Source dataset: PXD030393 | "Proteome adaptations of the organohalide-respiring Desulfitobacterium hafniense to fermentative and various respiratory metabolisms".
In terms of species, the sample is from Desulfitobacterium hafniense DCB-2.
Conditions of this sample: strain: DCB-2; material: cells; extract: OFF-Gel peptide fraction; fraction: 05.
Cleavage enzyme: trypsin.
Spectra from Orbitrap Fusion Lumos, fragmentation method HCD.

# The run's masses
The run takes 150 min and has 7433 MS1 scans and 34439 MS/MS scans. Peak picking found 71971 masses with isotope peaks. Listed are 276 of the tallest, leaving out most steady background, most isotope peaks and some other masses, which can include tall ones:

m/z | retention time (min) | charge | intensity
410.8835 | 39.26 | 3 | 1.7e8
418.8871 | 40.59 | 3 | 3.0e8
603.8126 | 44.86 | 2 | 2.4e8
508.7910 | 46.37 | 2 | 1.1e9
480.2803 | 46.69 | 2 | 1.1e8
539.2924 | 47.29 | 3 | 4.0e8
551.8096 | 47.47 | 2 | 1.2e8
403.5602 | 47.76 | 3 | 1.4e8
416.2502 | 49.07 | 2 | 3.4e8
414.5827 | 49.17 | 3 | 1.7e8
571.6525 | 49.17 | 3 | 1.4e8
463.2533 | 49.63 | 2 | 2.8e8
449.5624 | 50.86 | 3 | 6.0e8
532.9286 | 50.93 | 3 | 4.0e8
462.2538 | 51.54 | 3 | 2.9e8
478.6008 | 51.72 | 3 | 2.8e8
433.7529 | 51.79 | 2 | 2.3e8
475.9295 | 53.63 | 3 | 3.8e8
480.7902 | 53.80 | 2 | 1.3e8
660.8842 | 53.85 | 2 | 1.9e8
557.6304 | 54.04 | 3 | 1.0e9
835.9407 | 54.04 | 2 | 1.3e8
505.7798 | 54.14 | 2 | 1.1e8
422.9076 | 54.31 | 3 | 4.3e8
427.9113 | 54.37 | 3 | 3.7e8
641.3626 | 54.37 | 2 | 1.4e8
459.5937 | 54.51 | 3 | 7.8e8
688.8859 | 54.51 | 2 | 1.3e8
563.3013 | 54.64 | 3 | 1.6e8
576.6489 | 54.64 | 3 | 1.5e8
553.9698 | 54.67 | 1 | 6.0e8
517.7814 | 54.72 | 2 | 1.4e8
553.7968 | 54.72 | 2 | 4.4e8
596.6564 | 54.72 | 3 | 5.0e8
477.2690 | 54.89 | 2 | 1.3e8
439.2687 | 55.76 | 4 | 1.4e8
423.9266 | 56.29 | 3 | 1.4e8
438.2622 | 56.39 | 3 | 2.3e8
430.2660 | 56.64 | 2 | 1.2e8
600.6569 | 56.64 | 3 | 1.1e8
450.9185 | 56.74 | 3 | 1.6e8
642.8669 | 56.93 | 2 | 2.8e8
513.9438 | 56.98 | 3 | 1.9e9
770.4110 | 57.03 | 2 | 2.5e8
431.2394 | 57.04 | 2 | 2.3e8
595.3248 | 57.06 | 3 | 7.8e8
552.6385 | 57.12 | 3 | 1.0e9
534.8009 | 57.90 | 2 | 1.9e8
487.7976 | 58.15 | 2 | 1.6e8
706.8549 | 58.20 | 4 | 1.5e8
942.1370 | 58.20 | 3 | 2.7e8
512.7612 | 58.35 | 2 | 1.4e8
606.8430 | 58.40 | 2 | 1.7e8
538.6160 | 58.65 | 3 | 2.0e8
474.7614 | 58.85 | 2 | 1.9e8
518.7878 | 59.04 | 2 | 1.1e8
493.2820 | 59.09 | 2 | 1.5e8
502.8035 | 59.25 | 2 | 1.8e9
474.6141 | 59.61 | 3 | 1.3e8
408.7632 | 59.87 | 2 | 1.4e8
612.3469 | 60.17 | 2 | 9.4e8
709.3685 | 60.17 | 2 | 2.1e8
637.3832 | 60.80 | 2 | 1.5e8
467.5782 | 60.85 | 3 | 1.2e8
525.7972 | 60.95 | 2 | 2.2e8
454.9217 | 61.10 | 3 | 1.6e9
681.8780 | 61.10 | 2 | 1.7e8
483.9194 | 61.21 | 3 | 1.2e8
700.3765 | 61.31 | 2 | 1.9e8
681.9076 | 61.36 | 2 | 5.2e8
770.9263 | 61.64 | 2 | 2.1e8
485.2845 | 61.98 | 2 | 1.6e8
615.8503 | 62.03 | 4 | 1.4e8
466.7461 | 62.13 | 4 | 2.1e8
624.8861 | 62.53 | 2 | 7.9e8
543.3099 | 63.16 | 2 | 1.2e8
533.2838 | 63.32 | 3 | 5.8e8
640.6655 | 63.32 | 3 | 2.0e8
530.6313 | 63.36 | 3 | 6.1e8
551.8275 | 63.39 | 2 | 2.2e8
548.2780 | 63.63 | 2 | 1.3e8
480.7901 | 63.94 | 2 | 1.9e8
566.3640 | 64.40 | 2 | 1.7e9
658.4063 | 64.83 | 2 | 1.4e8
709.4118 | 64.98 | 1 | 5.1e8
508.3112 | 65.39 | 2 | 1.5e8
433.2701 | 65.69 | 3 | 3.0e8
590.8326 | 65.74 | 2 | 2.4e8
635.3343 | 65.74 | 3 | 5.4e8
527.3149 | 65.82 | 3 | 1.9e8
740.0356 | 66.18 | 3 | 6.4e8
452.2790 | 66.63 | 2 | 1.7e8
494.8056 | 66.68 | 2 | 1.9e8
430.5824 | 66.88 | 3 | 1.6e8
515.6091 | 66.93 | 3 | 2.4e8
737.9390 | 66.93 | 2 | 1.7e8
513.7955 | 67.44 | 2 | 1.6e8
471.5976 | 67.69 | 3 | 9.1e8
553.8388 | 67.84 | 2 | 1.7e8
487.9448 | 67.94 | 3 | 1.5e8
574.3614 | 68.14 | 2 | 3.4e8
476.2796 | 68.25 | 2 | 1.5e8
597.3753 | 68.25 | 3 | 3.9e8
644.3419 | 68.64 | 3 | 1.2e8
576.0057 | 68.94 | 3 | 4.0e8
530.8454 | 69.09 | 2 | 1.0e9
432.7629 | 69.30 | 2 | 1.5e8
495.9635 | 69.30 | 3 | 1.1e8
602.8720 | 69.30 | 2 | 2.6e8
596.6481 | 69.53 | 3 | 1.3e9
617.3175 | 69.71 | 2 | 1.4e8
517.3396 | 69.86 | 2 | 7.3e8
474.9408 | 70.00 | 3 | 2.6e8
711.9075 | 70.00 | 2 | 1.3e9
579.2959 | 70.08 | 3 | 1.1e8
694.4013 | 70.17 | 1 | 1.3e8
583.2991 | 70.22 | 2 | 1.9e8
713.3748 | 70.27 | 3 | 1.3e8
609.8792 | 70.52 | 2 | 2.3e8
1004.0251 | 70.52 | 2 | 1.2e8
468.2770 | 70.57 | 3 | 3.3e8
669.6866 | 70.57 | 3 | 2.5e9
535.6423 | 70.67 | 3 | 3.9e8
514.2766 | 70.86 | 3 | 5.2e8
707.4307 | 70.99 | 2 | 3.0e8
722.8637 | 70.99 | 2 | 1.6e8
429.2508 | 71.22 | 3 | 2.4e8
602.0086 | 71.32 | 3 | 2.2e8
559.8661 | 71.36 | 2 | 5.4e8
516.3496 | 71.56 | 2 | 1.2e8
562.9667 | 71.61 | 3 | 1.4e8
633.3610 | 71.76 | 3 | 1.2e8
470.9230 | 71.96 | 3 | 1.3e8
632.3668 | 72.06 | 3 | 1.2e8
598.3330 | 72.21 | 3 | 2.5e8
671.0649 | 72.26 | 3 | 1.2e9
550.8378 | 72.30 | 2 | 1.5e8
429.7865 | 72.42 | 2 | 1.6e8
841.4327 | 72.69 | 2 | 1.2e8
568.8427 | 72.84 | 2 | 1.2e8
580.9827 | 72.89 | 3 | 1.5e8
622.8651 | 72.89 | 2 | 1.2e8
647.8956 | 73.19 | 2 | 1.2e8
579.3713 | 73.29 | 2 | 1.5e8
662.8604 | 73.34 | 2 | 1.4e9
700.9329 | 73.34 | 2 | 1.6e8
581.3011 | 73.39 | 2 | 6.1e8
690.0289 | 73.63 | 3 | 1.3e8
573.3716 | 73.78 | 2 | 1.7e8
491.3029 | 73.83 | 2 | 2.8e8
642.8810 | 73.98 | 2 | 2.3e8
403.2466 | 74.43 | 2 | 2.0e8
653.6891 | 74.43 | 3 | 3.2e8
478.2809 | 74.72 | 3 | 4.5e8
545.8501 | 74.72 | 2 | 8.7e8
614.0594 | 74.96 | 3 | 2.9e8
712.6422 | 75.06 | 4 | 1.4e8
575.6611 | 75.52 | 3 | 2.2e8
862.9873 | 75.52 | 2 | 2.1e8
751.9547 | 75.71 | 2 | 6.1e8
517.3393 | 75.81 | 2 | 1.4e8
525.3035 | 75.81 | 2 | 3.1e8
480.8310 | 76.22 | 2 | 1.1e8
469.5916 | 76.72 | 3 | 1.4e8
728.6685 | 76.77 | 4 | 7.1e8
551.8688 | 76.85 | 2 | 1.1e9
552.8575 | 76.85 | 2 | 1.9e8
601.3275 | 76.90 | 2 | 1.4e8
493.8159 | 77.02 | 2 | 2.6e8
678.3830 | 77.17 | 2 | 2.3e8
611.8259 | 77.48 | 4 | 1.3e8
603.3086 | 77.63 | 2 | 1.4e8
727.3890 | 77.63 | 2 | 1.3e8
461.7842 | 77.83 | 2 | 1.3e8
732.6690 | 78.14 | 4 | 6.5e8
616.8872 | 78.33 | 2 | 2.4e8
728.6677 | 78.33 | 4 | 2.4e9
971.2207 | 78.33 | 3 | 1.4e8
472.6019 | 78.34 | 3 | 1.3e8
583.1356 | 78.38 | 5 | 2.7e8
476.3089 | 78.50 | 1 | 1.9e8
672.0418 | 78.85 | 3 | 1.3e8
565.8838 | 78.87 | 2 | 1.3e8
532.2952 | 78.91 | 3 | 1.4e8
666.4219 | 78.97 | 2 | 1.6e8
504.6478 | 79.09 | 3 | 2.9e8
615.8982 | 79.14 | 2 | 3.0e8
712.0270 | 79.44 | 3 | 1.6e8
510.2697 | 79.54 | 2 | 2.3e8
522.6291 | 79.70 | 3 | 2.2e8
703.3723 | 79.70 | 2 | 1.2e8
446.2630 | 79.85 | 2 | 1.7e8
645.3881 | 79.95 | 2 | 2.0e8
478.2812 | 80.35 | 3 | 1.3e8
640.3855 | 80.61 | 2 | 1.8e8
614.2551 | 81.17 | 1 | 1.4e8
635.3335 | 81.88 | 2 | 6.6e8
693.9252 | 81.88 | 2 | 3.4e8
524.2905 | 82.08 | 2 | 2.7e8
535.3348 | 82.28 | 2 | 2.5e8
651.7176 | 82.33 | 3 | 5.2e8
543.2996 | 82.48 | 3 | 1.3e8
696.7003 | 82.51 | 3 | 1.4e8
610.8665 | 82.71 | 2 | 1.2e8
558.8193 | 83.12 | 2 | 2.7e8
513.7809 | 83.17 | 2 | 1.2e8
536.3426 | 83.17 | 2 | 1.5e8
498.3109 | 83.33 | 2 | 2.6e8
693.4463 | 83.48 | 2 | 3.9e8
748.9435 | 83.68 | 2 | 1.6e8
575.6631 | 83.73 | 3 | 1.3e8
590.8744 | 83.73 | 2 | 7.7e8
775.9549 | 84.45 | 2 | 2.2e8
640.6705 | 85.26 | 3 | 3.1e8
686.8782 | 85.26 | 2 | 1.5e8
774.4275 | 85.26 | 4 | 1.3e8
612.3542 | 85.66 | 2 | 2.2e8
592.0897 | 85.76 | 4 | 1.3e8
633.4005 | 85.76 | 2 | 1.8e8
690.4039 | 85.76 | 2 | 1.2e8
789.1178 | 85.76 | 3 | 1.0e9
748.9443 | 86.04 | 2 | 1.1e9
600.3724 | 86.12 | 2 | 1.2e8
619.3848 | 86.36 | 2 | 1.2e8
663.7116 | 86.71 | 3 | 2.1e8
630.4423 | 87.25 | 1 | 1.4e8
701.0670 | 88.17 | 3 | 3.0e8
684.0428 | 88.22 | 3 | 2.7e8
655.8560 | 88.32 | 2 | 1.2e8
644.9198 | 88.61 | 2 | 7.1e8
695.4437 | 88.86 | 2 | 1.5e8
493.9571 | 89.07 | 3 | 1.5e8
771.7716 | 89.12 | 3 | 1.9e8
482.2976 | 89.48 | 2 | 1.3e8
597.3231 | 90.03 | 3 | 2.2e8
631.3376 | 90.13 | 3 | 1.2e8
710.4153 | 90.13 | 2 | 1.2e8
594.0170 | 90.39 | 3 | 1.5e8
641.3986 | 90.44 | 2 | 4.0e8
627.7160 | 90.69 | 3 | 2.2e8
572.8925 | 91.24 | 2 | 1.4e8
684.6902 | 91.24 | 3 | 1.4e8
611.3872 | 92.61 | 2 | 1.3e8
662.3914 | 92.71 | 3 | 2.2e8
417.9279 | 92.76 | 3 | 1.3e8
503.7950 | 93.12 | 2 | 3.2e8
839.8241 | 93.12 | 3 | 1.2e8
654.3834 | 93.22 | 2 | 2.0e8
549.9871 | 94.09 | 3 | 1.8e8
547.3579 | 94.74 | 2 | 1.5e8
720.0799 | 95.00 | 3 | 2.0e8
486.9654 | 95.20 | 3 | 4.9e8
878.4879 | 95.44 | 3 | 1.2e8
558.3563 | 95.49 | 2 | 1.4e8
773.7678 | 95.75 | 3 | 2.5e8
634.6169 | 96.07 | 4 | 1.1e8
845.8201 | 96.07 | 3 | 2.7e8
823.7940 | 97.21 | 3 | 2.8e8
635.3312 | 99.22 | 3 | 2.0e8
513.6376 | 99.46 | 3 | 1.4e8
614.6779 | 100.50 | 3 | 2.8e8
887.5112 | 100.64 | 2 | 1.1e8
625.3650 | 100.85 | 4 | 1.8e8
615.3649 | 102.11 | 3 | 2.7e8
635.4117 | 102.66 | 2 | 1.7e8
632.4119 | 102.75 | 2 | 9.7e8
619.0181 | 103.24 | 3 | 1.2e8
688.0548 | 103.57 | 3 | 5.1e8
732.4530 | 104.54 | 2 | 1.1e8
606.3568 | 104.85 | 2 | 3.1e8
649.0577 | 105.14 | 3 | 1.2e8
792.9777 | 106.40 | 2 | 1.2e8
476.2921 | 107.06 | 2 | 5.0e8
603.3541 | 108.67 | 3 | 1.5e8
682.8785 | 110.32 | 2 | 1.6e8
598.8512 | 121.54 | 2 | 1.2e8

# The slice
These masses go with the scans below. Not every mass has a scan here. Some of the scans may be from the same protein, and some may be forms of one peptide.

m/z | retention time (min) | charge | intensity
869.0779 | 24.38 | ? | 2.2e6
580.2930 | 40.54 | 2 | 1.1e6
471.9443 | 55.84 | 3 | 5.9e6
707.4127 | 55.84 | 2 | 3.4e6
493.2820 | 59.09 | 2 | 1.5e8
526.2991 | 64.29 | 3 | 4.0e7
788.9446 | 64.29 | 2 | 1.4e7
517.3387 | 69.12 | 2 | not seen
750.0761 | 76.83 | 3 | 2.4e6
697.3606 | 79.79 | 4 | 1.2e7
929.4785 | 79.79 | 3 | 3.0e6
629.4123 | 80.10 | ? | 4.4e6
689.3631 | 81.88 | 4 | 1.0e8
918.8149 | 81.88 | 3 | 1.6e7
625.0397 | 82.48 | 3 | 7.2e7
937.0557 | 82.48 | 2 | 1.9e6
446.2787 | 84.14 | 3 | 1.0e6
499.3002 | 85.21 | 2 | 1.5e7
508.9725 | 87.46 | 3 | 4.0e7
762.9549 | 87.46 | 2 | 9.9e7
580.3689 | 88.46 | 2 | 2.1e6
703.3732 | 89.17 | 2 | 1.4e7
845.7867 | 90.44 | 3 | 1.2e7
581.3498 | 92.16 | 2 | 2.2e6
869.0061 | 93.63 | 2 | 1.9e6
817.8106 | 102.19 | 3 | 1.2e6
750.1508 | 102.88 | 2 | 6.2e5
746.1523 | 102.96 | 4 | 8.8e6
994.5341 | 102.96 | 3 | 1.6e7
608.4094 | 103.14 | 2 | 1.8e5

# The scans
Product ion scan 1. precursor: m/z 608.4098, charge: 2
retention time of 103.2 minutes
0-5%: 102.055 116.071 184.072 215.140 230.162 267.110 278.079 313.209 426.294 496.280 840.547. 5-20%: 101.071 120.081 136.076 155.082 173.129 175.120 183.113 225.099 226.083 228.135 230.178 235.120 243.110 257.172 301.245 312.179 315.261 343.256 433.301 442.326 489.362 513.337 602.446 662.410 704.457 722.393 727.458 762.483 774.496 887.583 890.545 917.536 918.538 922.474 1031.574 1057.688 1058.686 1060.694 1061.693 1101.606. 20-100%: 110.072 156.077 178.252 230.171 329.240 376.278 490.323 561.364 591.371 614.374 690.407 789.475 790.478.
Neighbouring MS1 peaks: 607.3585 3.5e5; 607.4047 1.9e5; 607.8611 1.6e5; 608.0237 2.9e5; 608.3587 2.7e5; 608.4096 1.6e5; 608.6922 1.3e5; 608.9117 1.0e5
Marked peaks: whole tag = 230.171; y1 = 376.278; b1 = 329.240; b4 = 614.374; a1 = 301.245; y5 = 774.496; y3 = 602.446; y6 = 887.583; b5 = 727.458; b2 = 442.326; y2 = 489.362; b6 = 840.547
Proposed sequence: (+229.16)-VLGDLLK(+229.16) 90%
Protein: Transcriptional regulator, Crp/Fnr family (Dhaf_3790, B8FRP6)
Another precursor seems to contribute: (+229.16)-IFAEVQNSITGGK(+229.16), 3+, precursor 608.02. Ions: y2 = 433.301; b2 = 490.323; b3 = 561.364; y4 = 591.371; b4 = 690.407; y5 = 704.457; b5 = 789.475; b6 = 917.536; b7 = 1031.574

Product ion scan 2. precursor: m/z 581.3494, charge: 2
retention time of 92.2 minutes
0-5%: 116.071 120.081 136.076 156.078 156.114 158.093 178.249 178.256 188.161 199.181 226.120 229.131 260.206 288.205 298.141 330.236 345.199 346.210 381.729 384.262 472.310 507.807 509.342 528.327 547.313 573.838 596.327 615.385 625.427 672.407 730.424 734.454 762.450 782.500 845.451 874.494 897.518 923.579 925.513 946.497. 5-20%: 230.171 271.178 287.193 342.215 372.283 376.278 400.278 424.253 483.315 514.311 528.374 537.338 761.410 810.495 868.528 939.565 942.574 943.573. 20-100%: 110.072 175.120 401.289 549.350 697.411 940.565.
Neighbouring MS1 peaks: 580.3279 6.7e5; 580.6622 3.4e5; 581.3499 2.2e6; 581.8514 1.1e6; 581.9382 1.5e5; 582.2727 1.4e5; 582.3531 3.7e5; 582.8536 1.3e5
Marked peaks: p-CH4SO^2 = 549.350; b5-CH4SO = 697.411; y1 = 175.120; y3 = 401.289; whole tag = 230.171; b6-CH4SO = 810.495; a2 = 372.283; b5 = 761.410; b2 = 400.278; b1 = 287.193; b3-CH4SO = 483.315; y2-NH3 = 271.178; y1-NH3 = 158.093; b3 = 547.313; y5 = 615.385; y3-NH3 = 384.262; b6 = 874.494; b7-CH4SO = 923.579; y2 = 288.205
Proposed sequence: (+229.16)-GLM(+15.99)VDLLR 99%
Protein: Methyl-accepting chemotaxis sensory transducer (Dhaf_4636, B8FXN6)

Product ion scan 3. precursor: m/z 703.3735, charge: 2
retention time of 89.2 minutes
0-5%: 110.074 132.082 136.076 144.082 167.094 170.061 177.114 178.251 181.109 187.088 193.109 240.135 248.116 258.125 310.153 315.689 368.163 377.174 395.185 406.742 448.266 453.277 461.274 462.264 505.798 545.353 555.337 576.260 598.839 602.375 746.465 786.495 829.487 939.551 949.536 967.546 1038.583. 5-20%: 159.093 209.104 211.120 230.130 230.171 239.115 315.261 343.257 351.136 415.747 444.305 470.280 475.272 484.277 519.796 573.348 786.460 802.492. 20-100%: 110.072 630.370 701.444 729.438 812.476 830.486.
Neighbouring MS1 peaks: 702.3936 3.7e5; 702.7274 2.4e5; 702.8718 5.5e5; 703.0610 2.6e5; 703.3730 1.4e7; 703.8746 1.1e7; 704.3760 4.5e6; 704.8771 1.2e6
Marked peaks: b6 = 830.486; immonium H = 110.072; b5 = 729.438; b6-H2O = 812.476; b4 = 630.370; a5 = 701.444; b7^2 = 484.277; b3 = 573.348; whole tag = 230.171; b1 = 343.257; b7-H2O^2 = 475.272; a6 = 802.492; int(HA) = 209.104; immonium W = 159.093; b8^2 = 519.796; a1 = 315.261; int(TH-CO) = 211.120; b2 = 444.305; int(TH) = 239.115; int(AW-CO) = 230.130; int(AW) = 258.125; b7 = 967.546; int(HA-CO) = 181.109; int(THA) = 310.153; a7 = 939.551; a3 = 545.353; y2 = 368.163; b7-H2O = 949.536; immonium Y = 136.076; int(HAW) = 395.185; a4 = 602.375; b8 = 1038.583; b3-H2O = 555.337; y4 = 576.260
Proposed sequence: (+229.16)-ITEGVTHAWY 99%
Protein: Hydrogen:quinone oxidoreductase (Dhaf_2742, B8FWF6)

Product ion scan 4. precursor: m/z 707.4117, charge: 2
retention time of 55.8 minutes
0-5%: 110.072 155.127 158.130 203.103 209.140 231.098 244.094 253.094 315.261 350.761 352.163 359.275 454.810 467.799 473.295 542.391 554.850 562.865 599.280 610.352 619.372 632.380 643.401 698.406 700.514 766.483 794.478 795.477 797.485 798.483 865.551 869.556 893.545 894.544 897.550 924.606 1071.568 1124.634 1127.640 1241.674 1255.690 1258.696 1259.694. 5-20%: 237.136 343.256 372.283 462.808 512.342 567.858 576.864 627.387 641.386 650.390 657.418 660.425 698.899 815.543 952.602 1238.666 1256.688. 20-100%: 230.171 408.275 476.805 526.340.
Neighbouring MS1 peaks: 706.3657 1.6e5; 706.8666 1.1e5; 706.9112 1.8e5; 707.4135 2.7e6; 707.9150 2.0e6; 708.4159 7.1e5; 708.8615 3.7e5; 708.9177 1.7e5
Marked peaks: b4^2 = 476.805; whole tag = 230.171; b5^2 = 526.340; b3 = 815.543; p-NH3^2 = 698.899; b7^2 = 641.386; b6-H2O^2 = 567.858; b6^2 = 576.864; b4 = 952.602; b1 = 343.256; a1 = 315.261; b2 = 700.514; a4 = 924.606; y7 = 1071.568; p-H2O^2 = 698.406; b7-H2O^2 = 632.380; y5 = 599.280; immonium H = 110.072; int(K(+229.16)DH) = 610.352; b4-H2O^2 = 467.799; int(DHV) = 352.163; y2-H2O = 244.094
Proposed sequence: (+229.16)-IK(+229.16)DHVTEN 99%
Protein: Hydrogen:quinone oxidoreductase (Dhaf_2742, B8FWF6)

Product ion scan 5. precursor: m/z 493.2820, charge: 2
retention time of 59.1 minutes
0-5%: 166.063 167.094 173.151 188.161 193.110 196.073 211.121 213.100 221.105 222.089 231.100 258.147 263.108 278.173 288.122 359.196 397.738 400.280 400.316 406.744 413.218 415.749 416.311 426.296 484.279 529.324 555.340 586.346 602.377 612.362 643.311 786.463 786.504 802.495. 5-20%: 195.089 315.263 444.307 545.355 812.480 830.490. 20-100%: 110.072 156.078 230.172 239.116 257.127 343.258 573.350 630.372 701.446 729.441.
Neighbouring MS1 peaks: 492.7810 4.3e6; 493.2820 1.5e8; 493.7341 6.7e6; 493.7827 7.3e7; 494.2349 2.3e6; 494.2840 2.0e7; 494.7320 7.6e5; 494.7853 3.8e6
Compared with scan 3, the neutral mass is about 420.18 Da lighter. Shared peaks include that scan's b1, b2, b3, b4, b5 and b6. Shifted by that mass: scan 3's y4 to 156.078 (y1 here).
Marked peaks: y1 = 156.078; b4 = 630.372; immonium H = 110.072; y2 = 257.127; b5 = 729.441; a5 = 701.446; b1 = 343.258; b3 = 573.350; whole tag = 230.172; y2-H2O = 239.116; a1 = 315.263; b2 = 444.307; b6 = 830.490; a3 = 545.355; b6-H2O = 812.480; a6 = 802.495; a4 = 602.377; b2-H2O = 426.296; int(TEG) = 288.122; p-H2O^2 = 484.279; y4 = 413.218; int(TE) = 231.100; b3-H2O = 555.340; a2 = 416.311; b4-H2O = 612.362; int(GVT) = 258.147; y6 = 643.311
Proposed sequence: (+229.16)-ITEGVTH 98%
Protein: Hydrogen:quinone oxidoreductase (Dhaf_2742, B8FWF6)

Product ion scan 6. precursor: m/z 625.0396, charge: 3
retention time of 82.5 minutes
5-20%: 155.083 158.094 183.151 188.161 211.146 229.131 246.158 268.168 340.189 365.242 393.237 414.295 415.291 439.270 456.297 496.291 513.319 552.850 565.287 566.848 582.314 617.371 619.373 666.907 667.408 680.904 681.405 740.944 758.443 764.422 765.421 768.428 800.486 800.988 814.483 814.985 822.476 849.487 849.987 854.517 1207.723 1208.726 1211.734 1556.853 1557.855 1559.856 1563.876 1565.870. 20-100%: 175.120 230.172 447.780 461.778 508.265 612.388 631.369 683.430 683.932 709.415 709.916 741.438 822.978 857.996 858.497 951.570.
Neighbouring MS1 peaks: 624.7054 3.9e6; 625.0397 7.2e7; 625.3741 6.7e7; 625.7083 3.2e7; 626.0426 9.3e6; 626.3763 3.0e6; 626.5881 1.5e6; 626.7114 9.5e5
Marked peaks: whole tag = 230.172; b9^2 M+1 = 709.916; y11^2 M+1 = 683.932; b7^2 = 631.369; y1 = 175.120; b2 = 508.265; y9 = 951.570; b9^2 = 709.415; y11^2 = 683.430; b4^2 = 461.778; y6 = 612.388; y7 = 741.438; y5 = 513.319; b6^2 = 566.848; b8^2 M+1 = 681.405; int(PI-CO) = 183.151; b8^2 = 680.904; b1 = 393.237; a1 = 365.242; y1-NH3 = 158.094; y5-NH3 = 496.291; y12^2 = 740.944; int(GK(+229.16)) = 415.291; y2-NH3 = 229.131; int(PI) = 211.146; int(PIE) = 340.189; y4 = 456.297; y4-NH3 = 439.270; b3 = 565.287; int(GPL) = 268.168; int(GP) = 155.083; y8 = 854.517; y2 = 246.158; b11^2 = 814.483
Proposed sequence: (+229.16)-YDGK(+229.16)PIEVGPLAR 99%
Protein: Hydrogen:quinone oxidoreductase (Dhaf_2742, B8FWF6)

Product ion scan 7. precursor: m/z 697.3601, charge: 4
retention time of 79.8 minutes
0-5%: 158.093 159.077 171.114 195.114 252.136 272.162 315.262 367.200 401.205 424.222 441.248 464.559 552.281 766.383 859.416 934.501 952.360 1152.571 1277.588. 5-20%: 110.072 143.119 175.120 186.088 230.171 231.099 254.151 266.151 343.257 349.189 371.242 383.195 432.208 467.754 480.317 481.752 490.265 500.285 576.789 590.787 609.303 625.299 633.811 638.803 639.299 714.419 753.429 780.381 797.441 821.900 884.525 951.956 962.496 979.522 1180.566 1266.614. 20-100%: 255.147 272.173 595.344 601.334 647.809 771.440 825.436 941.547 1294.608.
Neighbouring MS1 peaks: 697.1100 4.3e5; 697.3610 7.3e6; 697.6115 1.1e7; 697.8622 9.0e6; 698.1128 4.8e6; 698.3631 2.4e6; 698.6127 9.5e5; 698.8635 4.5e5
Marked peaks: y7 = 771.440; b8^2 = 647.809; y5 = 601.334; b8 = 1294.608; y2-NH3 = 255.147; b5 = 825.436; y9 = 941.547; y2 = 272.173; b3 = 595.344; y3 = 371.242; b7^2 = 590.787; y6 = 714.419; y4 = 500.285; b11^2 = 780.381; b8^3 = 432.208; int(GI-CO) = 143.119; b6 = 962.496; y1 = 175.120; int(PPA) = 266.151; immonium H = 110.072; y8 = 884.525; b6^2 = 481.752; b7 = 1180.566; b1 = 343.257; b8-NH3^2 = 639.299; b8-H2O^2 = 638.803; int(TE) = 231.099; int(GQ) = 186.088; whole tag = 230.171; a8 = 1266.614; int(GLT-H2O) = 254.151; b12-H2O^2 = 821.900; y7-H2O = 753.429; a5 = 797.441; b15^2 = 951.956; b2 = 480.317; int(PPATGQ) = 552.281; b9^3 = 464.559; int(GLT) = 272.162; int(PPAT) = 367.200; int(PPATG) = 424.222; int(GI) = 171.114; a6 = 934.501; int(TG) = 159.077; int(PP) = 195.114; b13^2 = 859.416; a1 = 315.262; a7 = 1152.571; int(GLTE) = 401.205; y1-NH3 = 158.093; b8-NH3 = 1277.588
Proposed sequence: (+229.16)-IHDTEHW(+31.99)NPPATGQGIGLTEVPR 90%
Protein: Hydrogen:quinone oxidoreductase (Dhaf_2742, B8FWF6)

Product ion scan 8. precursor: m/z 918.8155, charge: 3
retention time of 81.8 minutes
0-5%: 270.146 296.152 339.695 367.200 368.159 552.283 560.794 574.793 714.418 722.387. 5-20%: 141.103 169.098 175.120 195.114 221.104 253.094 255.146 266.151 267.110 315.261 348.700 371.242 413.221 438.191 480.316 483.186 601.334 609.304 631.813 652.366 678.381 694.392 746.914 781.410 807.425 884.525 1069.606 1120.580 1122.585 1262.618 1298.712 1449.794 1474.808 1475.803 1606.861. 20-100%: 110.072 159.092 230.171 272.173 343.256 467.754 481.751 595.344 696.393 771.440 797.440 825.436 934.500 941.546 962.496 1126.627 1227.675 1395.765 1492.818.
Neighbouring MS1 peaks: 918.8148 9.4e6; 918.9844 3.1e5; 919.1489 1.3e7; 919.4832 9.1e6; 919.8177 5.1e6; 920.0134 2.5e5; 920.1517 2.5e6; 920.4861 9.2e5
Compared with scan 7, this peptide measures about 31.99 Da lighter. Recurring here: scan 7's y1, y2, y3, y5, y6, y7, y8 and y9. Shifted by that mass, divided by the ion's charge: that scan's b7^2 to 574.793, b8 to 1262.618, b8^2 to 631.813.
Marked peaks: b5 = 825.436; immonium H = 110.072; b3 = 595.344; y15 = 1492.818; y14 = 1395.765; b6 = 962.496; immonium W = 159.092; a5 = 797.440; y7 = 771.440; y9 = 941.546; y11 = 1126.627; whole tag = 230.171; b6^2 = 481.751; b4 = 696.393; b1 = 343.256; a6 = 934.500; y2 = 272.173; y12 = 1227.675; y13 = 1298.712; y2-NH3 = 255.146; y3 = 371.242; b2 = 480.316; b8 = 1262.618; y15^2 = 746.914; b8^2 = 631.813; a1 = 315.261; b5-H2O = 807.425; y5 = 601.334; y1 = 175.120; int(PPA) = 266.151; int(PA) = 169.098; y15-NH3 = 1475.803; y8 = 884.525; int(HD) = 253.094; y16 = 1606.861; int(PP) = 195.114; b5^2 = 413.221; b4^2 = 348.700; int(HDTE) = 483.186; y10 = 1069.606; int(HWN) = 438.191; int(PA-CO) = 141.103; y15-H2O = 1474.808; int(EH) = 267.110; b4-H2O = 678.381; b7^2 = 574.793; int(PPAT) = 367.200; int(PPATGQ) = 552.283; b4-H2O^2 = 339.695; int(PAT) = 270.146; int(TEH) = 368.159; y6 = 714.418
Proposed sequence: (+229.16)-IHDTEHWNPPATGQGIGLTEVPR 99%
Protein: Hydrogen:quinone oxidoreductase (Dhaf_2742, B8FWF6)

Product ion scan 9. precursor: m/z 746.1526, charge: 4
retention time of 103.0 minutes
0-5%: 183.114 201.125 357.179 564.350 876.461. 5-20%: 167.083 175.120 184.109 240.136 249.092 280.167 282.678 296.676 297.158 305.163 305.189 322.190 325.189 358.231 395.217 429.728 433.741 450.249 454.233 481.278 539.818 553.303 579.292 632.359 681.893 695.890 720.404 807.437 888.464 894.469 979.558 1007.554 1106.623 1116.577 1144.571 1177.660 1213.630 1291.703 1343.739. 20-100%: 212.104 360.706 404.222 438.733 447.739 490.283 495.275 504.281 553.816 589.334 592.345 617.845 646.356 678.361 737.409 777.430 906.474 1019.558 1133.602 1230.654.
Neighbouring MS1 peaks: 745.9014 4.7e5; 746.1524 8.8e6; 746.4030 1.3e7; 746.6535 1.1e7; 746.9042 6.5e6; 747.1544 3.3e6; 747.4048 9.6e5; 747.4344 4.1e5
Marked peaks: y10 = 1230.654; b6-H2O^2 = 438.733; b8^2 = 553.816; b11^2 = 646.356; b6^2 = 447.739; b7-H2O^2 = 495.275; y7 = 906.474; b7^2 = 504.281; y6 = 777.430; int(PN) = 212.104; b9^2 = 589.334; b13-H2O^2 = 737.409; y5 = 678.361; b3 = 592.345; b10^2 = 617.845; b4^2 = 360.706; y8 = 1019.558; b5^2 = 404.222; y9 = 1133.602; b1 = 358.231; b7 = 1007.554; b8 = 1106.623; y4 = 579.292; y3 = 450.249; int(LPN) = 325.189; int(PNIE) = 454.233; b6 = 894.469; y10-NH3 = 1213.630; y1 = 175.120; b4 = 720.404; b12^2 = 695.890; b9 = 1177.660; int(TM(+15.99)) = 249.092; b11 = 1291.703; y11 = 1343.739; b5-H2O^2 = 395.217; int(PN-CO) = 184.109; y9-NH3 = 1116.577; int(PNIEV) = 553.303; y7-H2O = 888.464; y2-NH3 = 305.163; b3^2 = 296.676; a7 = 979.558; b5 = 807.437; y2 = 322.190; int(SI) = 201.125; int(NIE) = 357.179; int(SI-H2O) = 183.114; a3 = 564.350
Proposed sequence: (+229.16)-QPHQSSIVAGGVTM(+15.99)LPNIEVVEQFR 99%
Protein: Hydrogen:quinone oxidoreductase (Dhaf_2742, B8FWF6)

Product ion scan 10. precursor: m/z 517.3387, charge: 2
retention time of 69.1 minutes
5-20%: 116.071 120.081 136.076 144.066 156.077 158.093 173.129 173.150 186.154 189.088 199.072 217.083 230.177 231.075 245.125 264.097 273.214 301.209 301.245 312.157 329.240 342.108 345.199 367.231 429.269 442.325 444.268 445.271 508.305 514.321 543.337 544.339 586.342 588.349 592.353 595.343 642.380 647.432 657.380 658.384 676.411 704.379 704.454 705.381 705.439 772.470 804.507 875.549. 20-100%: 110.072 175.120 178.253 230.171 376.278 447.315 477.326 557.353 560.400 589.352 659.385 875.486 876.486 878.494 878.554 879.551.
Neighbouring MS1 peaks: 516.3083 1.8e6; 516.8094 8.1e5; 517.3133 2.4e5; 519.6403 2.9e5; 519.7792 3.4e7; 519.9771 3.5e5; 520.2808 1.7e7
Marked peaks: none made
Proposed sequence: no peptide assigned

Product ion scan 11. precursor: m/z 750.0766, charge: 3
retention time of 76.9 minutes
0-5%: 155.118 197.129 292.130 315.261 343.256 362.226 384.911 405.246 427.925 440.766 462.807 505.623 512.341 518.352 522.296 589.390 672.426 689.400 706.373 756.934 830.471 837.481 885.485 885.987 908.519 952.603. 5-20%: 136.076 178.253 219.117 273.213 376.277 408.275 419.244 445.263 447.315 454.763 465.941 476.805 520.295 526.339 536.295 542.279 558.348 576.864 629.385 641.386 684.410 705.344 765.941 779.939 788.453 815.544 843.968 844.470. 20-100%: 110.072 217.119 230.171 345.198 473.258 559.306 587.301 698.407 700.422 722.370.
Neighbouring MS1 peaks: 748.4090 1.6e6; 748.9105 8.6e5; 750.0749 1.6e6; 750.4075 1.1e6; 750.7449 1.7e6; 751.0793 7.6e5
Relative to scan 4, this peptide measures about 834.40 Da heavier. Shared peaks include scan 4's b1, b3, b4, b4^2, b5^2, b6^2 and b7^2.
Marked peaks: b8^2 = 698.407; whole tag = 230.171; y2 = 217.119; immonium H = 110.072; b9^2 = 779.939; b3^2 = 408.275; b4^2 = 476.805; b7^2 = 641.386; b5^2 = 526.339; immonium Y = 136.076; b10^2 M+1 = 844.470; b10^2 = 843.968; b3 = 815.544; b6^2 = 576.864; a1 = 315.261; b1 = 343.256; b4 = 952.603; b8-H2O^2 = 689.400
Proposed sequence: (+229.16)-IK(+229.16)DHVTENYQM(+15.99)VVPT 99%
Protein: Hydrogen:quinone oxidoreductase (Dhaf_2742, B8FWF6)

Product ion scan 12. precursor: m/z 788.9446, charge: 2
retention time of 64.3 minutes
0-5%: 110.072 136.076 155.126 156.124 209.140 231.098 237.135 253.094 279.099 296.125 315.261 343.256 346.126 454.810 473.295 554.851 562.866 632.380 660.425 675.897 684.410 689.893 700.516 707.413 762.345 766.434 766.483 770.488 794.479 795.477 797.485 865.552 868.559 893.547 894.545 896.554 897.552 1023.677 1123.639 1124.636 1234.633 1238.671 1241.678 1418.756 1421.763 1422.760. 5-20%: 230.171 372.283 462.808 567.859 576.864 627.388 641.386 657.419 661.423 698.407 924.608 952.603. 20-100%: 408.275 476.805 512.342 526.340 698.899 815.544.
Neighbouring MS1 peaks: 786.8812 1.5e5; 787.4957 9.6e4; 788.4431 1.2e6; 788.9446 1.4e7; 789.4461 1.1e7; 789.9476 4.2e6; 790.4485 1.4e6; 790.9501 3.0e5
Relative to scan 4, the neutral mass is about 163.07 Da heavier. Recurring here: scan 4's b1, b2, b3, b4, b4^2, b5^2, b6^2 and b7^2. Moved by the same mass: that scan's y5 to 762.345 (y6 here), y7 to 1234.633 (y8 here).
Marked peaks: b4^2 = 476.805; b3 = 815.544; b5^2 = 526.340; whole tag = 230.171; b7^2 = 641.386; b6-H2O^2 = 567.859; b4 = 952.603; b8^2 = 698.407; b6^2 = 576.864; a4 = 924.608; a1 = 315.261; b1 = 343.256; b7-H2O^2 = 632.380; b2 = 700.516; b8-NH3^2 = 689.893; immonium H = 110.072; y2-NH3 = 279.099; y6 = 762.345; y8 = 1234.633; y2 = 296.125; immonium Y = 136.076
Proposed sequence: (+229.16)-IK(+229.16)DHVTENY 99%
Protein: Hydrogen:quinone oxidoreductase (Dhaf_2742, B8FWF6)

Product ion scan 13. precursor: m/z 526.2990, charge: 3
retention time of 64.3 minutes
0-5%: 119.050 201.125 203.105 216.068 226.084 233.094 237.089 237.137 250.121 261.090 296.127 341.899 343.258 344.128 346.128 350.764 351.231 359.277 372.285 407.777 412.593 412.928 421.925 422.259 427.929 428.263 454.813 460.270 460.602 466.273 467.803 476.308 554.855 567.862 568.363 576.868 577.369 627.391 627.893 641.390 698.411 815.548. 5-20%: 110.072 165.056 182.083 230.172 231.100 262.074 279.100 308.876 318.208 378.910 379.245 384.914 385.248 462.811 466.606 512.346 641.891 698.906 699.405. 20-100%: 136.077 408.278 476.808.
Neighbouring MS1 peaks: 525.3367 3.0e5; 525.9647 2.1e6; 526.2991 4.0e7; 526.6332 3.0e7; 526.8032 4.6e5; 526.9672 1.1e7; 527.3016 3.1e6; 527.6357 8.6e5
The same neutral mass as scan 12, in a different charge state and at about the same time. The peaks in common include that scan's b1, b3, b4^2, b6^2, b7^2, b8^2 and y2.
Marked peaks: b3^2 = 408.278; b4^2 = 476.808; immonium Y = 136.077; y1 = 182.083; whole tag = 230.172; immonium H = 110.072; int(TE) = 231.100; y2-NH3 = 279.100; b7^2 M+1 = 641.891; int(TE-CO) = 203.105; b6-H2O^2 M+1 = 568.363; b6-H2O^2 = 567.862; y2 = 296.127; b7^2 = 641.390; b6^2 M+1 = 577.369; b6^2 = 576.868; b3 = 815.548; b4-H2O^2 = 467.803; b1 = 343.258; b2^2 = 350.764; b8^2 = 698.411; int(HV) = 237.137; int(VT) = 201.125
Proposed sequence: (+229.16)-IK(+229.16)DHVTENY 99%
Protein: Hydrogen:quinone oxidoreductase (Dhaf_2742, B8FWF6)

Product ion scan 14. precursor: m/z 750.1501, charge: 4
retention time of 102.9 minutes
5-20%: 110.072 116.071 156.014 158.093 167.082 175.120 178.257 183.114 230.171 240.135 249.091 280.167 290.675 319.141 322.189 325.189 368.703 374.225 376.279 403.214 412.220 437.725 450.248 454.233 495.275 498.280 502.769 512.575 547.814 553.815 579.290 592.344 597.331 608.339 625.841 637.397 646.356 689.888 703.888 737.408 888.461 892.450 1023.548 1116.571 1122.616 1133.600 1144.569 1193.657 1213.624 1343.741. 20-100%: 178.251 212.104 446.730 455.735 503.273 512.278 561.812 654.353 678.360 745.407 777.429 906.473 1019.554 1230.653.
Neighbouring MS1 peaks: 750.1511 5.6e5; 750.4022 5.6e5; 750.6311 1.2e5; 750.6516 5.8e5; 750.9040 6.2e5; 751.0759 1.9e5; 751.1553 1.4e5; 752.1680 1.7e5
Marked peaks: y10 = 1230.653; b7-H2O^2 = 503.273; y7 = 906.473; int(PN) = 212.104; b11^2 = 654.353; b6-H2O^2 = 446.730; b8^2 = 561.812; y6 = 777.429; b6^2 = 455.735; b13-H2O^2 = 745.407; b7^2 = 512.278; y8 = 1019.554; y5 = 678.360; y9 = 1133.600; b3 = 608.339; b7 = 1023.548; b10^2 = 625.841; y3 = 450.248; y1 = 175.120; b9^2 = 597.331; y11 = 1343.741; b8 = 1122.616; y4 = 579.290; b4^2 = 368.703; b5^2 = 412.220; int(TM(+15.99)) = 249.091; int(PNIE) = 454.233; y10-NH3 = 1213.624; whole tag = 230.171; immonium H = 110.072; y9-NH3 = 1116.571; y7-H2O = 888.461; int(LPN) = 325.189; b5-H2O^2 = 403.214; b6-H2O = 892.450; b9 = 1193.657; y2 = 322.189; y1-NH3 = 158.093; b12^2 = 703.888
Proposed sequence: (+229.16)-QPH(+15.99)QSSIVAGGVTM(+15.99)LPNIEVVEQFR 30% or (+229.16)-QP(+15.99)HQSSIVAGGVTM(+15.99)LPNIEVVEQFR 25% or other 45%
Protein: Hydrogen:quinone oxidoreductase (Dhaf_2742, B8FWF6), if the peptide is right

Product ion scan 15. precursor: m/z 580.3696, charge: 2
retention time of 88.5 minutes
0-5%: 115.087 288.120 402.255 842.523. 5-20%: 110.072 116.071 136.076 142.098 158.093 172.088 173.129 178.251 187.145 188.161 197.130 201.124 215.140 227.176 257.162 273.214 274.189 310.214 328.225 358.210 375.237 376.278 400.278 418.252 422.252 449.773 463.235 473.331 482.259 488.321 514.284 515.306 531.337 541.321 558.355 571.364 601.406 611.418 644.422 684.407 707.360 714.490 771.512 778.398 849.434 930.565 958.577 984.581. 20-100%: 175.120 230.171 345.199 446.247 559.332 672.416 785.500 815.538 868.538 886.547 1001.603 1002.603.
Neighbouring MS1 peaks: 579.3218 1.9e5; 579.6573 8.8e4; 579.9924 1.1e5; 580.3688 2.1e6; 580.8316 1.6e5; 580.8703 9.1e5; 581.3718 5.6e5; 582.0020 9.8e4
Marked peaks: b4 = 672.416; b3 = 559.332; y1 = 175.120; y7 = 815.538; whole tag = 230.171; b5 = 785.500; b1 = 345.199; b2 = 446.247; b6-H2O = 868.538; b6 = 886.547; a3 = 531.337; y2-NH3 = 257.162; int(TV-CO) = 173.129; y1-NH3 = 158.093; int(TI) = 215.140; y6 = 714.490; a4 = 644.422; int(TV) = 201.124; y2 = 274.189; y5 = 601.406; p-H2O^2 = 571.364; a2 = 418.252; int(TIL) = 328.225; y3 = 375.237; y3-NH3 = 358.210; y4 = 488.321; int(TI-CO) = 187.145; int(TIL-H2O) = 310.214; int(TI-H2O) = 197.130; int(IL) = 227.176; b3-H2O = 541.321
Proposed sequence: (+229.16)-DTILLTVR 99%
Protein: Histidine biosynthesis bifunctional protein HisIE (hisI, B8FP25)

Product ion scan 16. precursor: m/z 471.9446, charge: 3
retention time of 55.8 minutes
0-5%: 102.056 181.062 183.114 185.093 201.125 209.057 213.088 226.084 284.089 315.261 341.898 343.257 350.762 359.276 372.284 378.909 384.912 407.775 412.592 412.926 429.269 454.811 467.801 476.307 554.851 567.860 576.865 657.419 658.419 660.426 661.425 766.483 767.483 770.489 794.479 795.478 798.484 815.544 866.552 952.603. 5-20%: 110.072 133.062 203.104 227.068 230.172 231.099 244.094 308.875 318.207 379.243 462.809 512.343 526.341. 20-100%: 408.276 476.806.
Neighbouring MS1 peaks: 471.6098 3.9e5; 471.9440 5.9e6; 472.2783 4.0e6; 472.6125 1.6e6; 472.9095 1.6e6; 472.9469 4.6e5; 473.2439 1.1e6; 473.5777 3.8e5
The same neutral mass as scan 4, at another charge and at about the same time. The peaks in common include scan 4's b1, b3, b4, b4^2, b5^2 and b6^2.
Marked peaks: b3^2 = 408.276; b4^2 = 476.806; immonium H = 110.072; y1 = 133.062; int(TE-CO) = 203.104; int(TE) = 231.099; y2-H2O = 244.094; whole tag = 230.172; b5^2 = 526.341; b4-H2O^2 = 467.801; b6-H2O^2 = 567.860; b3 = 815.544; b2^2 = 350.762; b6^2 = 576.865; b1 = 343.257; a1 = 315.261; b4 = 952.603; immonium E = 102.056; int(VT-H2O) = 183.114; int(VT) = 201.125; int(TE-H2O) = 213.088
Proposed sequence: (+229.16)-IK(+229.16)DHVTEN 99%
Protein: Hydrogen:quinone oxidoreductase (Dhaf_2742, B8FWF6)

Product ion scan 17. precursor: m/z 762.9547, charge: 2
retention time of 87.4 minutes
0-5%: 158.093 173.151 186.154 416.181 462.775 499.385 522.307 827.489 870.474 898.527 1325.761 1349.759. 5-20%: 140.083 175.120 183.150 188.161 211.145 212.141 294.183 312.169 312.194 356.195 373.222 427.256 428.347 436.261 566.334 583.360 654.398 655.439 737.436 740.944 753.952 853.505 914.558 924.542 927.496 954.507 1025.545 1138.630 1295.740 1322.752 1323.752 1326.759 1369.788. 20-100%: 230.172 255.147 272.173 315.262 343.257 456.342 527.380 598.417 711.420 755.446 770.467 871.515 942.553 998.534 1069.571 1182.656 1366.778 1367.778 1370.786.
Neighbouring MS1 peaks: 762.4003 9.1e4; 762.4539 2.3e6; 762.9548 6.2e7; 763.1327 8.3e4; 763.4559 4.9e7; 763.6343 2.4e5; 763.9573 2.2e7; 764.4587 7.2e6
Marked peaks: whole tag = 230.172; b1 = 343.257; y7 = 755.446; b6 = 770.467; y11 = 1069.571; b2 = 456.342; a1 = 315.262; y12 = 1182.656; b8 = 942.553; y2-NH3 = 255.147; b3 = 527.380; y2 = 272.173; y10 = 998.534; b7 = 871.515; b4 = 598.417; y5 = 583.360; int(PLT) = 312.194; y9 = 927.496; int(PL) = 211.145; a2 = 428.347; y6 = 654.398; y1 = 175.120; y5-NH3 = 566.334; int(PL-CO) = 183.150; y3-NH3 = 356.195; b8-H2O = 924.542; b5 = 655.439; b7-H2O = 853.505; p-H2O^2 = 753.952; a8 = 914.558; int(PLT-H2O) = 294.183; y7-H2O = 737.436; y3 = 373.222; y1-NH3 = 158.093; y8 = 870.474; a3 = 499.385
Proposed sequence: (+229.16)-LIAAGDTAPLTPR 99%
Protein: Hydrogen:quinone oxidoreductase (Dhaf_2742, B8FWF6)

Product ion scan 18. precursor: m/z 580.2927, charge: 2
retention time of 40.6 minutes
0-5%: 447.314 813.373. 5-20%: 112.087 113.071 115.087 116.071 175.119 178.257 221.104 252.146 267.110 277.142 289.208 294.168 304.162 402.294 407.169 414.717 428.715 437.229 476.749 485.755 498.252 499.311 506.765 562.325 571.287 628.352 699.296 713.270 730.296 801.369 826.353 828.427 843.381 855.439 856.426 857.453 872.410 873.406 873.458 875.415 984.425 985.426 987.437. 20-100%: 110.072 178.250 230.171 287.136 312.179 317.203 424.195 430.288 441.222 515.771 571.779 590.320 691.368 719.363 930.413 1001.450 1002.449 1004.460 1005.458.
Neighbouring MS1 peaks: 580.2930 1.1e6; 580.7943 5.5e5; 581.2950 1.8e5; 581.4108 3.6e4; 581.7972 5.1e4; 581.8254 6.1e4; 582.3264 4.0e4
Marked peaks: b4 = 719.363; y3 = 441.222; immonium H = 110.072; b3 = 590.320; whole tag = 230.171; a4 = 691.368; b1 = 317.203; b2 = 430.288; p-NH3^2 = 571.779; y3-NH3 = 424.195; y2-NH3 = 287.136; y2 = 304.162; b6^2 = 506.765; a3 = 562.325; b6-NH3^2 = 498.252; b5^2 = 428.715; y6 = 843.381; int(HR) = 294.168; a5 = 828.427; a1 = 289.208; y5 = 730.296; b5 = 856.426; immonium R-NH3 = 112.087; int(EH) = 267.110; y5-NH3 = 713.270; p-H2O^2 = 571.287; a2 = 402.294; y6-NH3 = 826.353
Proposed sequence: (+229.16)-SLC(+57.02)EHRE 98%
Protein: Iron-containing alcohol dehydrogenase (Dhaf_0588, B8FV08)

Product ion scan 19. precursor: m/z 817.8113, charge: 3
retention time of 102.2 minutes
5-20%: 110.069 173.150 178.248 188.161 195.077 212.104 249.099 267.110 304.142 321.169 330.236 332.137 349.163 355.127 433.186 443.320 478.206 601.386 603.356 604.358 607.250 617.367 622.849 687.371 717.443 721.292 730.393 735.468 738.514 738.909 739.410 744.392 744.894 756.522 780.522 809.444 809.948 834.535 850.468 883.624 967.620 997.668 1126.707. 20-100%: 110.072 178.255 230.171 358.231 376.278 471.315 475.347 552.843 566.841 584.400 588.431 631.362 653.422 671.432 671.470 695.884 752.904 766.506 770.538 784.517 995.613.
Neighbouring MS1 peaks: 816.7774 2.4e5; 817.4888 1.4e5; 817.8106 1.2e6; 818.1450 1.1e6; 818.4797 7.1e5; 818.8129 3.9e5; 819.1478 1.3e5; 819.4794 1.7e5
Marked peaks: b5 = 784.517; immonium H = 110.072; b4 = 671.432; y1 = 376.278; y4-CH4SO = 671.470; b7 = 995.613; whole tag = 230.171; b3 = 584.400; b2 = 471.315; y5-CH4SO = 770.538; b1 = 358.231; y2 = 475.347; b5-H2O = 766.506; b4-H2O = 653.422; b11^2 = 752.904; y3 = 588.431; b9^2 = 631.362; b10^2 = 695.884; b8^2 = 566.841; y8-CH4SO = 1126.707; int(HE) = 267.110; a5 = 756.522; y6-CH4SO = 883.624; a2 = 443.320; int(PN) = 212.104; a1 = 330.236; a7 = 967.620; b11-NH3^2 M+1 = 744.894; y4 = 735.468; b12^2 M+1 = 809.948; int(PNH) = 349.163; y7-CH4SO = 997.668; b10-NH3^2 = 687.371; b11-NH3^2 = 744.392; b9-NH3^2 = 622.849; int(PNHEEN) = 721.292; int(PNHE) = 478.206; b12^2 = 809.444; y5 = 834.535; int(HE-H2O) = 249.099; int(PNHEE) = 607.250; b13-NH3^2 = 850.468
Proposed sequence: (+229.16)-QIISLPNHEENLVM(+15.99)LVK(+229.16) 99%
Protein: Transcriptional regulator, Crp/Fnr family (Dhaf_3790, B8FRP6)

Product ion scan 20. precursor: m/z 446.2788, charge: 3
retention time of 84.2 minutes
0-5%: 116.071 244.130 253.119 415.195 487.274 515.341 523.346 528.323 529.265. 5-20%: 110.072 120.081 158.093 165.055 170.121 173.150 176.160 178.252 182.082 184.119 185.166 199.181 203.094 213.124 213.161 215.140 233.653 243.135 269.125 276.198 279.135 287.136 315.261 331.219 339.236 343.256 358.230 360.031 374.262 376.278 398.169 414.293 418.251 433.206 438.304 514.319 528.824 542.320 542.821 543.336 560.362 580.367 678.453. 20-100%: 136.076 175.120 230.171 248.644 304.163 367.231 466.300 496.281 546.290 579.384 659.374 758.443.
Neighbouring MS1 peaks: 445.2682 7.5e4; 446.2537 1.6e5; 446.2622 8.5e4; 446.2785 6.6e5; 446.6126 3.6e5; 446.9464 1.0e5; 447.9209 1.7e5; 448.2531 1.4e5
Marked peaks: b1 = 367.231; b2 = 466.300; whole tag = 230.171; b3 = 579.384; y2 = 304.163; y5 = 659.374; y1 = 175.120; y4 = 546.290; y6 = 758.443; y3 = 433.206; immonium H = 110.072; a2 = 438.304; int(VL-CO) = 185.166; a1 = 339.236; b4 = 678.453; y1-NH3 = 158.093; y2-NH3 = 287.136; b1^2 = 184.119; int(VL) = 213.161; int(LE) = 243.135; b2^2 = 233.653; int(LE-CO) = 215.140; y4-NH3 = 529.265; y3-H2O = 415.195
Proposed sequence: (+229.16)-HVLVLLEER 99%
Protein: Histidine biosynthesis bifunctional protein HisIE (hisI, B8FP25)

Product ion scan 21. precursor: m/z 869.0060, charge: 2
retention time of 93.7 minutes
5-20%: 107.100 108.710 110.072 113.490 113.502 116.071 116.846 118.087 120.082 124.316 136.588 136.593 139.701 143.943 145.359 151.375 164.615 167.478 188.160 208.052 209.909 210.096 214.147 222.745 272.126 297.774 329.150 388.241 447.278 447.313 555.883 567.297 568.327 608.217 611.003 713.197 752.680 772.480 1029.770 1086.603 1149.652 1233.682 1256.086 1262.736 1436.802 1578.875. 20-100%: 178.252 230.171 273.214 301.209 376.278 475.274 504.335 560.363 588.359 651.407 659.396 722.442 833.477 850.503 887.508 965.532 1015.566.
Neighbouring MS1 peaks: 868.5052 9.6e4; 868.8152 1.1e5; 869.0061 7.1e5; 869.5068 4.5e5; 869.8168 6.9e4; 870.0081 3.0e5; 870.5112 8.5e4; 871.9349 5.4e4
Marked peaks: whole tag = 230.171; b5 = 659.396; b7 = 887.508; y1 = 376.278; b3 = 475.274; b4 = 588.359; b8 = 1015.566; y6 = 850.503; y7 = 965.532; y4 = 651.407; a4 = 560.363; b1 = 301.209; y3 = 504.335; a1 = 273.214; y6-NH3 = 833.477; y5 = 722.442; b9 = 1086.603; b2 = 388.241; y10 = 1262.736; b6 = 772.480; a3 = 447.278; y12 = 1436.802; b10 = 1233.682; y2 = 447.313; y9 = 1149.652; immonium F = 120.082
Proposed sequence: (+229.16)-ASSLALDQAFGAK(+229.16) 99%
Protein: Hydrogen:quinone oxidoreductase (Dhaf_2742, B8FWF6)

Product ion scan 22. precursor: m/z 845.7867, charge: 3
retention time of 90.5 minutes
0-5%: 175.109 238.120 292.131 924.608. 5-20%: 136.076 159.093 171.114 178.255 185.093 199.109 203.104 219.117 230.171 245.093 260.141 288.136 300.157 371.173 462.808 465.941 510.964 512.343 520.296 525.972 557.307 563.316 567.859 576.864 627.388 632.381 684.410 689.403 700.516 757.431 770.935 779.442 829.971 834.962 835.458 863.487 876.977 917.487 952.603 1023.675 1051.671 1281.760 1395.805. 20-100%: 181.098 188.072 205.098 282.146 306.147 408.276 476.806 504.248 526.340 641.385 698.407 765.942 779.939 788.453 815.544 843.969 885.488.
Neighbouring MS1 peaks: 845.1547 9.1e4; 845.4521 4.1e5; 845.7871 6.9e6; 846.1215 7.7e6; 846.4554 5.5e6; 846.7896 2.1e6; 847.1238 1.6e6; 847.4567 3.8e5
Compared with scan 11, this peptide measures about 287.13 Da heavier. The peaks in common include scan 11's b4, b4^2, b5^2, b6^2, b7^2, b8^2, b9^2 and b10^2. Moved by the same mass: scan 11's y2 to 504.248 (y4 here).
Marked peaks: b8^2 = 698.407; b10^2 = 843.969; b9^2 = 779.939; y2 = 306.147; b3 = 815.544; b3^2 = 408.276; b4^2 = 476.806; y1 = 205.098; b5^2 = 526.340; int(PTT-H2O) = 282.146; int(PT-H2O) = 181.098; b7^2 = 641.385; y4 = 504.248; immonium Y = 136.076; b11^2 = 917.487; whole tag = 230.171; b4 = 952.603; b6^2 = 576.864; int(PT-CO) = 171.114; int(PT) = 199.109; b10-NH3^2 = 835.458; int(PTT) = 300.157; b5 = 1051.671; y2-H2O = 288.136; b6-H2O^2 = 567.859; int(TT) = 203.104; b8-H2O^2 = 689.403; b7-H2O^2 = 632.381; int(TT-H2O) = 185.093; b10-H2O^2 = 834.962; b2 = 700.516; b8 = 1395.805; immonium W = 159.093; b7 = 1281.760; a5 = 1023.675; b9-H2O^2 = 770.935; int(YQ) = 292.131; a4 = 924.608; int(TT-CO) = 175.109
Proposed sequence: (+229.16)-IK(+229.16)DHVTENYQM(+15.99)VVPTTW 99%
Protein: Hydrogen:quinone oxidoreductase (Dhaf_2742, B8FWF6)

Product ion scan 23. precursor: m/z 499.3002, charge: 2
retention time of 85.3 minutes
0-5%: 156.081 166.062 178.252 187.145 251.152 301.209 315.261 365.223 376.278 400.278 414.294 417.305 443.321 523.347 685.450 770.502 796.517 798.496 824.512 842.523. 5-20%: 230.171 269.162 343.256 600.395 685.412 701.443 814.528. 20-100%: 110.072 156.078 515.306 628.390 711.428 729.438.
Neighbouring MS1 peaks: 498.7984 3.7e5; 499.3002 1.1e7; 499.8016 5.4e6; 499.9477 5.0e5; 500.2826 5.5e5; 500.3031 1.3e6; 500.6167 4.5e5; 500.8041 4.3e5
Marked peaks: y1 = 156.078; b3 = 515.306; b5 = 729.438; b4 = 628.390; immonium H = 110.072; b5-H2O = 711.428; a5 = 701.443; whole tag = 230.171; b1 = 343.256; y2 = 269.162; a6 = 814.528; a4 = 600.395; a1 = 315.261; b2 = 400.278; b6 = 842.523; y2-H2O = 251.152; b6-H2O = 824.512
Proposed sequence: (+229.16)-LGDLTIH 99%
Protein: Methyl-accepting chemotaxis sensory transducer (Dhaf_4636, B8FXN6)

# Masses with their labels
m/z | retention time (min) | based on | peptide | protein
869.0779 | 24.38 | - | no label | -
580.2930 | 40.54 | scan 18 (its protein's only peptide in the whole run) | (+229.16)-SLC(+57.02)EHRE | Iron-containing alcohol dehydrogenase (B8FV08) (rests on one peptide)
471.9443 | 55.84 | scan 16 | (+229.16)-IK(+229.16)DHVTEN | Hydrogen:quinone oxidoreductase (B8FWF6)
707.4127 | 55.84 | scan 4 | (+229.16)-IK(+229.16)DHVTEN | Hydrogen:quinone oxidoreductase (B8FWF6)
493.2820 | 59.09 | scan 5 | (+229.16)-ITEGVTH | Hydrogen:quinone oxidoreductase (B8FWF6)
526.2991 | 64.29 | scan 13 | (+229.16)-IK(+229.16)DHVTENY | Hydrogen:quinone oxidoreductase (B8FWF6)
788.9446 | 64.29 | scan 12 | (+229.16)-IK(+229.16)DHVTENY | Hydrogen:quinone oxidoreductase (B8FWF6)
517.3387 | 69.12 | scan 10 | no label | -
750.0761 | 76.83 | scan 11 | (+229.16)-IK(+229.16)DHVTENYQM(+15.99)VVPT | Hydrogen:quinone oxidoreductase (B8FWF6)
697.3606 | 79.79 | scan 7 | (+229.16)-IHDTEHW(+31.99)NPPATGQGIGLTEVPR | Hydrogen:quinone oxidoreductase (B8FWF6)
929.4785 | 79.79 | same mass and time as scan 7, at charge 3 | (+229.16)-IHDTEHW(+31.99)NPPATGQGIGLTEVPR | Hydrogen:quinone oxidoreductase (B8FWF6)
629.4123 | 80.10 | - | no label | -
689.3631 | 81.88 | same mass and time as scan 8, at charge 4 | (+229.16)-IHDTEHWNPPATGQGIGLTEVPR | Hydrogen:quinone oxidoreductase (B8FWF6)
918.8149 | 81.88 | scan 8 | (+229.16)-IHDTEHWNPPATGQGIGLTEVPR | Hydrogen:quinone oxidoreductase (B8FWF6)
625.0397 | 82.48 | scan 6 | (+229.16)-YDGK(+229.16)PIEVGPLAR | Hydrogen:quinone oxidoreductase (B8FWF6)
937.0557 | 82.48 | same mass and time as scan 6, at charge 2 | (+229.16)-YDGK(+229.16)PIEVGPLAR | Hydrogen:quinone oxidoreductase (B8FWF6)
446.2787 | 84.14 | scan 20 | (+229.16)-HVLVLLEER | hisI
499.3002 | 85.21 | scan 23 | (+229.16)-LGDLTIH | Methyl-accepting chemotaxis sensory transducer (B8FXN6)
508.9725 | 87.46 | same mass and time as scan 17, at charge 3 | (+229.16)-LIAAGDTAPLTPR | Hydrogen:quinone oxidoreductase (B8FWF6)
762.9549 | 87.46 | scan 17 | (+229.16)-LIAAGDTAPLTPR | Hydrogen:quinone oxidoreductase (B8FWF6)
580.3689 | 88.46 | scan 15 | (+229.16)-DTILLTVR | hisI
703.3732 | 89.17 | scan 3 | (+229.16)-ITEGVTHAWY | Hydrogen:quinone oxidoreductase (B8FWF6)
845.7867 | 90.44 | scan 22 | (+229.16)-IK(+229.16)DHVTENYQM(+15.99)VVPTTW | Hydrogen:quinone oxidoreductase (B8FWF6)
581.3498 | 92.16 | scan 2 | (+229.16)-GLM(+15.99)VDLLR | Methyl-accepting chemotaxis sensory transducer (B8FXN6)
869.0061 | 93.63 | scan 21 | (+229.16)-ASSLALDQAFGAK(+229.16) | Hydrogen:quinone oxidoreductase (B8FWF6)
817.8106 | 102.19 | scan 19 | (+229.16)-QIISLPNHEENLVM(+15.99)LVK(+229.16) | Transcriptional regulator, Crp/Fnr family (B8FRP6)
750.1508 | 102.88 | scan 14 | (+229.16)-QPH(+15.99)QSSIVAGGVTM(+15.99)LPNIEVVEQFR (only a guess) | Hydrogen:quinone oxidoreductase (B8FWF6), if the peptide is right
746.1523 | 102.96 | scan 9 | (+229.16)-QPHQSSIVAGGVTM(+15.99)LPNIEVVEQFR | Hydrogen:quinone oxidoreductase (B8FWF6)
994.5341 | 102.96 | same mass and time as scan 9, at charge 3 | (+229.16)-QPHQSSIVAGGVTM(+15.99)LPNIEVVEQFR | Hydrogen:quinone oxidoreductase (B8FWF6)
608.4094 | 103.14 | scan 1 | (+229.16)-VLGDLLK(+229.16) | Transcriptional regulator, Crp/Fnr family (B8FRP6)

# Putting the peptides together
- Scans 1 and 19: 2 peptides of Transcriptional regulator, Crp/Fnr family (Dhaf_3790, B8FRP6). These scans cover residues 37-53 and 121-127 of its 226 residues.
- Scans 2 and 23: 2 peptides of Methyl-accepting chemotaxis sensory transducer (Dhaf_4636, B8FXN6). These scans cover residues 55-62 and 112-118 of its 356 residues.
- Scans 3, 4, 5, 6, 7, 8, 9, 11, 12, 13, 16, 17, 21 and 22: 11 peptides of Hydrogen:quinone oxidoreductase (Dhaf_2742, B8FWF6). These scans cover residues 70-82, 141-153, 195-219, 298-307, 339-351, 408-430 and 439-455 of its 518 residues. Scan 14 may belong here too.
- Scans 15 and 20: 2 peptides of Histidine biosynthesis bifunctional protein HisIE (hisI, B8FP25). These scans cover residues 90-97 and 202-210 of its 226 residues.